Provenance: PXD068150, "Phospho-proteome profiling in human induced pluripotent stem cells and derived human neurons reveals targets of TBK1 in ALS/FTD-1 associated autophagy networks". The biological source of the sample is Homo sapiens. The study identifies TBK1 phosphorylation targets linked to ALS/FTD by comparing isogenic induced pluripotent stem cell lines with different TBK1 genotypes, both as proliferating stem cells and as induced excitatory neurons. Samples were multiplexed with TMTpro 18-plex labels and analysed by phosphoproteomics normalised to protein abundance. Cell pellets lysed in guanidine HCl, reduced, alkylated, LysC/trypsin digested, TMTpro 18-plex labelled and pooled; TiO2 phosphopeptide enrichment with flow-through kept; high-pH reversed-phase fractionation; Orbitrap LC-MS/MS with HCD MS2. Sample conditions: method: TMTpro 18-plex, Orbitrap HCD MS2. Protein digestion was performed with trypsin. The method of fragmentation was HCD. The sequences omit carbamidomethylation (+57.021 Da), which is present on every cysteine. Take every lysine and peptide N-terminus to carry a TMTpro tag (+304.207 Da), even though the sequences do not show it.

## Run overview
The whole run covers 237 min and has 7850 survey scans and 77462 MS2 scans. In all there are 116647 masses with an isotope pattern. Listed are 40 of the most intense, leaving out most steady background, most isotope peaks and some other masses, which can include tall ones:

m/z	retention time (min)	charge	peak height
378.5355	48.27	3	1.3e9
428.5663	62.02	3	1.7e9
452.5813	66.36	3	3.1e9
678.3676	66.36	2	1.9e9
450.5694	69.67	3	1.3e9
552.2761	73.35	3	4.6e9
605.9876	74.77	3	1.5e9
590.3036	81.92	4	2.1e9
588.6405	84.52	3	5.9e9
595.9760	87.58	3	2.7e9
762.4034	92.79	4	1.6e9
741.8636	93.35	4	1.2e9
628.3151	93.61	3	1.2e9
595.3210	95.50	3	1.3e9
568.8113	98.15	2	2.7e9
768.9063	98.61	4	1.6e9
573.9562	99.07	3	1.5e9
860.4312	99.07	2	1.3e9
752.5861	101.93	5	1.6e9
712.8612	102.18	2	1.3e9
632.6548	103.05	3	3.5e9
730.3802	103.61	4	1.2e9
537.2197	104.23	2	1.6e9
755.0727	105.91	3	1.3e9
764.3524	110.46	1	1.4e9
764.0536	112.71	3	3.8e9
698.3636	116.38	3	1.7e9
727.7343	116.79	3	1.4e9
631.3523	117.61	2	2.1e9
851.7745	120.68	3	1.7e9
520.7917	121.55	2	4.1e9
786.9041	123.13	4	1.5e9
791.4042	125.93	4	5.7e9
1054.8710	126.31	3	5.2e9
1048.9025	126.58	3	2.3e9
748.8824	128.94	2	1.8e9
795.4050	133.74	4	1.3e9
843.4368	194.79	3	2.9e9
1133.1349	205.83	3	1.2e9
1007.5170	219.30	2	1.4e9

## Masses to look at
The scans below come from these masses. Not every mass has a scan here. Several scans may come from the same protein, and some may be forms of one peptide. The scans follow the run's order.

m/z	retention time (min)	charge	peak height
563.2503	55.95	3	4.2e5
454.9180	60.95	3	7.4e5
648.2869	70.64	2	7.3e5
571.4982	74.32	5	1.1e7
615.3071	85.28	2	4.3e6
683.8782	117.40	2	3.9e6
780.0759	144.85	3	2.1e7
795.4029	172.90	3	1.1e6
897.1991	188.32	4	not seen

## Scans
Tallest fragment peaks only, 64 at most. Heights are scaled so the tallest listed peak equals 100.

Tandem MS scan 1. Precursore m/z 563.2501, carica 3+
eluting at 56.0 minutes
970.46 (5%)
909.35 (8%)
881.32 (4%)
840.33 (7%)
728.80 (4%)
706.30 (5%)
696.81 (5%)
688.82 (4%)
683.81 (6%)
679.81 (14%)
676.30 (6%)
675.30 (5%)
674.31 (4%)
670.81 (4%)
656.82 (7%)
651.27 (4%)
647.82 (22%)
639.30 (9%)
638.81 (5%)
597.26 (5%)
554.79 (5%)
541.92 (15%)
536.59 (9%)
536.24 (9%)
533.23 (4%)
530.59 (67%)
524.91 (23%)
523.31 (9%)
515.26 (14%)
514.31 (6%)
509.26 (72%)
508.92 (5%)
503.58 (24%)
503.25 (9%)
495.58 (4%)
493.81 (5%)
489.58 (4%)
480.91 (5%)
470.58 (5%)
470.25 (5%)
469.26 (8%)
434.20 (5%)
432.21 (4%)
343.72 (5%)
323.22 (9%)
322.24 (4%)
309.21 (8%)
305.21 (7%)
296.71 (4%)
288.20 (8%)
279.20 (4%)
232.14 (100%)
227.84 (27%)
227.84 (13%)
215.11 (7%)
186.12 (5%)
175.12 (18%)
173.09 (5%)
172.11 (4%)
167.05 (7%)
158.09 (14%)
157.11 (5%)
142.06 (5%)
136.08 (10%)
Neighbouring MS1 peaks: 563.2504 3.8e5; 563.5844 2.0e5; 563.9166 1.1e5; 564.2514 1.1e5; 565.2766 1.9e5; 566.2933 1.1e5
Call: RRS(+79.97)M(+15.99)CYSDGR (very high)
Protein: Cell division cycle-associated protein 2 (CDCA2, Q69YH5)
Fragment matches:
175.12  y1
232.14  y2
434.20  y4
597.26  y5
309.21  b2++
728.80  b8++
157.11  y1-H2O
158.09  y1-NH3
215.11  y2-NH3
840.33  y7-CH4SO
343.72  b3-H3PO4++
679.81  b8-H3PO4++
530.59  precursor-H3PO4+++
541.92  precursor-CH4SO+++
136.08  imm Y
305.21  whole tag

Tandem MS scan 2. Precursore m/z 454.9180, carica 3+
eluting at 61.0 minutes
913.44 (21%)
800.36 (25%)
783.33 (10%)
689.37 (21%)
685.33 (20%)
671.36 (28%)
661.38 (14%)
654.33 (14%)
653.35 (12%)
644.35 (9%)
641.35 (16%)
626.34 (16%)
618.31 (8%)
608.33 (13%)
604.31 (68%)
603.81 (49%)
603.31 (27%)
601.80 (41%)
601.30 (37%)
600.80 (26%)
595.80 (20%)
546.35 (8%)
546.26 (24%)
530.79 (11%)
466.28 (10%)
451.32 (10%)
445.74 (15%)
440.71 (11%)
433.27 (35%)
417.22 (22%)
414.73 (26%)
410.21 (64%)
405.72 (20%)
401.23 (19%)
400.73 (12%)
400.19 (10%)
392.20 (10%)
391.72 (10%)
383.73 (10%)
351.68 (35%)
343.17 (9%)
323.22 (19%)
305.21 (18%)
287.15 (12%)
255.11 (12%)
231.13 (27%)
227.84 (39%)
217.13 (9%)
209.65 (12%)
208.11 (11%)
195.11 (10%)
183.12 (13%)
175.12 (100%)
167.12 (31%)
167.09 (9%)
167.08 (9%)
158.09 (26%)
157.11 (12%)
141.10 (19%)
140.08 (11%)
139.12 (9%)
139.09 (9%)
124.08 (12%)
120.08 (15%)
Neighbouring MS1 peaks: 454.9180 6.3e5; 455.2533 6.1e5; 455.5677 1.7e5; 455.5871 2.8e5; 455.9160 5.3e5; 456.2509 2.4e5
Call: QIDRENQR (very high)
Protein: Cilia- and flagella-associated protein 97 (CFAP97, Q9P2B7)
Fragment matches:
175.12  y1
417.22  y3
546.26  y4
351.68  y5++
433.27  b1
546.35  b2
661.38  b3
530.79  b6++
157.11  y1-H2O
158.09  y1-NH3
400.19  y3-NH3
685.33  y5-NH3
343.17  y5-NH3++
800.36  y6-NH3
913.44  y7-NH3
400.73  b4-NH3++
305.21  whole tag

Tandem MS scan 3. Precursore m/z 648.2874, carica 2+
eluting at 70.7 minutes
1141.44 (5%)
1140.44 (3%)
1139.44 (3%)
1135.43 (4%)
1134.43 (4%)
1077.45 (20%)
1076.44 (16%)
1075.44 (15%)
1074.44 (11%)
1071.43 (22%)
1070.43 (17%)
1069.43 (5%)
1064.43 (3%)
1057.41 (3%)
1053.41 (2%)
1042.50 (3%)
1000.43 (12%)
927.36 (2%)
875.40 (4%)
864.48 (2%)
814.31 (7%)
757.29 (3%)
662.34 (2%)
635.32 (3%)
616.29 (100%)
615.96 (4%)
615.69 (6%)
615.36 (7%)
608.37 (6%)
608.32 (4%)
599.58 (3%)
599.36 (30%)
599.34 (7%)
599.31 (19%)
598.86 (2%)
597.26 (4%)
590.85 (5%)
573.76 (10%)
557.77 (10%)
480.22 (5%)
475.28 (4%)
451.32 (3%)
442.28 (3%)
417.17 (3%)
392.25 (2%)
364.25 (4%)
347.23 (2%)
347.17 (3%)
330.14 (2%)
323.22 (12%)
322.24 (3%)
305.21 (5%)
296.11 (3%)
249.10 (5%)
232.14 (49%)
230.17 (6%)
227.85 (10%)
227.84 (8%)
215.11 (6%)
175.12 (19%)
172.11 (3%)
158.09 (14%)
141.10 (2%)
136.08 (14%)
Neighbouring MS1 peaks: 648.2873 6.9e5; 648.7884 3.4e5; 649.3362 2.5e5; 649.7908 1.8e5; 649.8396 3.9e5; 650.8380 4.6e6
Relative to scan 1, this peptide measures about 392.17 Da lighter. Recurring here: scan 1's y1, y2 and y5.
Call: SM(+15.99)CYSDGR (very high)
Protein: Cell division cycle-associated protein 2 (CDCA2, Q69YH5)
Fragment matches:
175.12  y1
232.14  y2
347.17  y3
597.26  y5
757.29  y6
392.25  b1
1064.43  b6
158.09  y1-NH3
215.11  y2-NH3
330.14  y3-NH3
417.17  y4-NH3
475.28  b2-CH4SO
635.32  b3-CH4SO
1000.43  b6-CH4SO
364.25  a1
616.29  precursor-CH4SO++
136.08  imm Y
305.21  whole tag

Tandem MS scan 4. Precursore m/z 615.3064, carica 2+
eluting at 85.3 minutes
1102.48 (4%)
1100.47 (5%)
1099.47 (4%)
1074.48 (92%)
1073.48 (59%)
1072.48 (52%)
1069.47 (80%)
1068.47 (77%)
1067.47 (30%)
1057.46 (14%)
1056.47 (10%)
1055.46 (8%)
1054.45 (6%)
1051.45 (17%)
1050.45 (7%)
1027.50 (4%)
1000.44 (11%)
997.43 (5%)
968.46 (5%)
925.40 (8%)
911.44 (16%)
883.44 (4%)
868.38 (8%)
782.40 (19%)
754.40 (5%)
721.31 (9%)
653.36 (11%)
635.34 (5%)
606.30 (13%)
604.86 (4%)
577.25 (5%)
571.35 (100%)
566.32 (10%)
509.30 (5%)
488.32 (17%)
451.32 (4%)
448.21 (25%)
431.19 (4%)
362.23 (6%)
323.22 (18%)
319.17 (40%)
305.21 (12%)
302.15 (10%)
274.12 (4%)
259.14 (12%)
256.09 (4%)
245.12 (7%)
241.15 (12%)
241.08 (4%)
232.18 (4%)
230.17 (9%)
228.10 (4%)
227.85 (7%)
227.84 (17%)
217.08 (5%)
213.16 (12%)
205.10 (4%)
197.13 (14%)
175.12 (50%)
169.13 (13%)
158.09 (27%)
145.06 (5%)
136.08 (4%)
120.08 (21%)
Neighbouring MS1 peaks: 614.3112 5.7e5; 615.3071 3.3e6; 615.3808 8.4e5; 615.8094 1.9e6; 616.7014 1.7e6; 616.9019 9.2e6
Call: GFGSEEGSR (very high)
Protein: RNA-binding protein 8A (RBM8A, Q9Y5S9)
Fragment matches:
175.12  y1
319.17  y3
448.21  y4
577.25  y5
721.31  y7
868.38  y8
362.23  b1
509.30  b2
566.32  b3
653.36  b4
782.40  b5
911.44  b6
968.46  b7
158.09  y1-NH3
245.12  y2-NH3
302.15  y3-NH3
431.19  y4-NH3
635.34  b4-H2O
754.40  a5
883.44  a6
606.30  precursor-H2O++
120.08  imm F
305.21  whole tag

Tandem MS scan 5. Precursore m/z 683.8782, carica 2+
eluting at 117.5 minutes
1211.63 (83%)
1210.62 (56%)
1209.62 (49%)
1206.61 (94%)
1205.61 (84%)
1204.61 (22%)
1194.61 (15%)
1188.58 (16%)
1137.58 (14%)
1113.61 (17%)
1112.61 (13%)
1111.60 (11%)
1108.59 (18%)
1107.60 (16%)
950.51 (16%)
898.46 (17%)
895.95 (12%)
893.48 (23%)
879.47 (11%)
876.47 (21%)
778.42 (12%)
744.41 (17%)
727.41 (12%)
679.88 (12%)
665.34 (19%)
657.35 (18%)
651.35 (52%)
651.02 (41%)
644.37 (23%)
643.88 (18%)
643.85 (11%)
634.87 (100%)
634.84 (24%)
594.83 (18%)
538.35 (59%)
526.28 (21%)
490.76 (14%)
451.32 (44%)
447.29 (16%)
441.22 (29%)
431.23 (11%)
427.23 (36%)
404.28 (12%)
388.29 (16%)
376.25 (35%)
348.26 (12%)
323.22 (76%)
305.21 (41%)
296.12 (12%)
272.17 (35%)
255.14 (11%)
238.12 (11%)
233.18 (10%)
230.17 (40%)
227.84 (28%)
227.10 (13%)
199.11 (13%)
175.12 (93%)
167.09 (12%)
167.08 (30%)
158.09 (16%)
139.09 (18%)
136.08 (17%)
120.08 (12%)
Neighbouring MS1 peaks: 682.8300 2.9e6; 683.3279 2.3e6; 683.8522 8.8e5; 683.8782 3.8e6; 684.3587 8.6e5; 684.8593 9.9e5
Call: GESSLTALER (high)
Protein: Cell division cycle-associated protein 2 (CDCA2, Q69YH5)
Fragment matches:
175.12  y1
876.47  y8
665.34  b4
778.42  b5
879.47  b6
950.51  b7
158.09  y1-NH3
305.21  whole tag

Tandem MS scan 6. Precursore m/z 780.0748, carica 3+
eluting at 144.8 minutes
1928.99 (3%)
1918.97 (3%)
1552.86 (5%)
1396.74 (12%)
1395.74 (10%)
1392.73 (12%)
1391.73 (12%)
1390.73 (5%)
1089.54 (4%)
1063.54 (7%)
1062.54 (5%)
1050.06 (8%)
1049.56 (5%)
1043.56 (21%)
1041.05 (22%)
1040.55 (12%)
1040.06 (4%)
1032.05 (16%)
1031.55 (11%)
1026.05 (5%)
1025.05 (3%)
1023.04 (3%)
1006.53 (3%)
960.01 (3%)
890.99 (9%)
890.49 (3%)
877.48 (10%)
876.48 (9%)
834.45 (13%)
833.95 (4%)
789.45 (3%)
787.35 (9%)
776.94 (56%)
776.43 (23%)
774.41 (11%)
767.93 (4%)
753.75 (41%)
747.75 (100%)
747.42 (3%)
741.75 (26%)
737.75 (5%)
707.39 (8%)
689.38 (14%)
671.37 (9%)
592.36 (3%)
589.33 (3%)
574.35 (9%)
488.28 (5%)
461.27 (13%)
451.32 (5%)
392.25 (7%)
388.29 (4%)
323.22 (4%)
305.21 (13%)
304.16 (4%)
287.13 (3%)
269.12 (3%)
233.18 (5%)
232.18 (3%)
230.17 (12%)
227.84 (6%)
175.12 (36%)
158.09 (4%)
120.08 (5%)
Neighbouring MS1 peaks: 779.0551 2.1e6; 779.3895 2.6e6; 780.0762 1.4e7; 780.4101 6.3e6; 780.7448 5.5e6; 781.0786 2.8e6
Call: SS(+79.97)LN(+0.98)GKGESSLTALER (high)
Protein: Cell division cycle-associated protein 2 (CDCA2, Q69YH5)
Fragment matches:
175.12  y1
304.16  y2
488.28  y4
589.33  y5
789.45  y7
876.48  y8
1062.54  y10
776.43  y12++
833.95  y13++
890.49  y14++
392.25  b1
787.35  b4
158.09  y1-NH3
287.13  y2-NH3
461.27  b2-H3PO4
574.35  b3-H3PO4
689.38  b4-H3PO4
747.42  precursor-H3PO4+++
774.41  precursor-NH3+++
305.21  whole tag
877.48  y8 isotope

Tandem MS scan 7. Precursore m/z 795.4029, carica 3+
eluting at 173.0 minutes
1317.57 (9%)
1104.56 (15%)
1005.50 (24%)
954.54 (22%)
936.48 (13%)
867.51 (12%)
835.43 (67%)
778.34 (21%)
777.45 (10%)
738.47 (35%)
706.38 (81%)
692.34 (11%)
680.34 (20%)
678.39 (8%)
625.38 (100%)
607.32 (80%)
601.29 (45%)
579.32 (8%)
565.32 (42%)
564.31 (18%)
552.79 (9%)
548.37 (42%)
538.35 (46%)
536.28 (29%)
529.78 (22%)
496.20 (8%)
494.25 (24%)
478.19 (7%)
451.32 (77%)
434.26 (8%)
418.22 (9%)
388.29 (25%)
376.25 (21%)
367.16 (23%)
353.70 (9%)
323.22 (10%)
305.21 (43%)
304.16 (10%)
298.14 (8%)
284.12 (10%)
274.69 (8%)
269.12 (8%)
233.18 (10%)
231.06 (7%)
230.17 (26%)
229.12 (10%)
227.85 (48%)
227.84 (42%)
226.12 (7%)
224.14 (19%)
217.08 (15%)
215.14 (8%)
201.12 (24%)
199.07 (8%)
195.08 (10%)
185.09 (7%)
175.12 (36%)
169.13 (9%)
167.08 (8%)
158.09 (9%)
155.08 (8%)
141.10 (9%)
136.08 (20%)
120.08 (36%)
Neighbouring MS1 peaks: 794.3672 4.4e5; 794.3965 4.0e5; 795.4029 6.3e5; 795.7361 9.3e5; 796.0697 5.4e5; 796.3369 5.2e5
Call: ACAVETS(+79.97)VDLSEISSK (very high)
Protein: Cell division cycle-associated protein 2 (CDCA2, Q69YH5)
Fragment matches:
451.32  y1
538.35  y2
625.38  y3
738.47  y4
867.51  y5
434.26  y5++
954.54  y6
376.25  b1
536.28  b2
607.32  b3
706.38  b4
835.43  b5
936.48  b6
1317.57  b9
1005.50  b7-H3PO4
1104.56  b8-H3PO4
579.32  a3
678.39  a4
199.07  SE-H2O internal
201.12  LS internal
217.08  SE internal
229.12  VE internal
305.21  whole tag

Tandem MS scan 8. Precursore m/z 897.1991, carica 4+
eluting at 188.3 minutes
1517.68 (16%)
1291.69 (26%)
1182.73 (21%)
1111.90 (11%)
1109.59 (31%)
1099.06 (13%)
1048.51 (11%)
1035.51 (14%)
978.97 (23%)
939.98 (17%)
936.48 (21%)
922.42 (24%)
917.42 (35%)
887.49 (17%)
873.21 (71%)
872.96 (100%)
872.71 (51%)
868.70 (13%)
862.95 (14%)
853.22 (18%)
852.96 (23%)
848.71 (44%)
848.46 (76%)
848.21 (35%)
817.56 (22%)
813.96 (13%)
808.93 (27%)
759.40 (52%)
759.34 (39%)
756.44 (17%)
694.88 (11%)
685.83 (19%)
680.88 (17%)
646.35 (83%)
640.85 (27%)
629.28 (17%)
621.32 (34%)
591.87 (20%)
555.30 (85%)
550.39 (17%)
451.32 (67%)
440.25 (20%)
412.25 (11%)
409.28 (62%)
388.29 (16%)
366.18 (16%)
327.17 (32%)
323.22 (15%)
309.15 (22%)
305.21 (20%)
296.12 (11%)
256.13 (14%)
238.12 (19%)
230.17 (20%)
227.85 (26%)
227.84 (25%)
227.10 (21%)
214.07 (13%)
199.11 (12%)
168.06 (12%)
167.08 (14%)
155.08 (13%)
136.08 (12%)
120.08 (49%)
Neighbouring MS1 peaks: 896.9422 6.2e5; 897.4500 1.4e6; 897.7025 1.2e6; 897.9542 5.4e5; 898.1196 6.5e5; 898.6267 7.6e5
Call: RVTFGEDLS(+79.97)PEVFDESLPANT(+79.97)PLRK (high)
Protein: Cell division cycle-associated protein 2 (CDCA2, Q69YH5)
Fragment matches:
451.32  y1
817.56  y4
409.28  y4++
640.85  y8++
862.95  y12++
936.48  y13++
1099.06  y16++
1109.59  b7
555.30  b7++
1182.73  y8-H3PO4
591.87  y8-H3PO4++
756.44  y11-H3PO4++
813.96  y12-H3PO4++
887.49  y13-H3PO4++
1291.69  b9-H3PO4
646.35  b9-H3PO4++
694.88  b10-H3PO4++
759.40  b11-H3PO4++
808.93  b12-H3PO4++
939.98  b14-H3PO4++
872.71  precursor-H3PO4++++
199.11  PE-CO internal
227.10  PE internal
120.08  imm F
305.21  whole tag
872.96  precursor-H3PO4++++ isotope
873.21  precursor-H3PO4++++ 2nd isotope

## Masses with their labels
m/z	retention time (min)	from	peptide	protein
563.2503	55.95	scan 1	RRS(+79.97)M(+15.99)CYSDGR	CDCA2
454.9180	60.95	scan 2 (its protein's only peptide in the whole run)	QIDRENQR	CFAP97 (rests on one peptide)
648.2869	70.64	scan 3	SM(+15.99)CYSDGR	CDCA2
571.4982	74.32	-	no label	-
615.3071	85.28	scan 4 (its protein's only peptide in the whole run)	GFGSEEGSR	RBM8A (rests on one peptide)
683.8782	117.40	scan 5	GESSLTALER	CDCA2
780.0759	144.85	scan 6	SS(+79.97)LN(+0.98)GKGESSLTALER	CDCA2
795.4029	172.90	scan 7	ACAVETS(+79.97)VDLSEISSK	CDCA2
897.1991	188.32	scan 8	RVTFGEDLS(+79.97)PEVFDESLPANT(+79.97)PLRK	CDCA2

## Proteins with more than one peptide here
- Scans 1, 3, 5, 6, 7 and 8: 6 peptides of Cell division cycle-associated protein 2 (CDCA2, Q69YH5). These scans cover residues 234-249, 392-416, 831-840 and 999-1014 of its 1023 residues.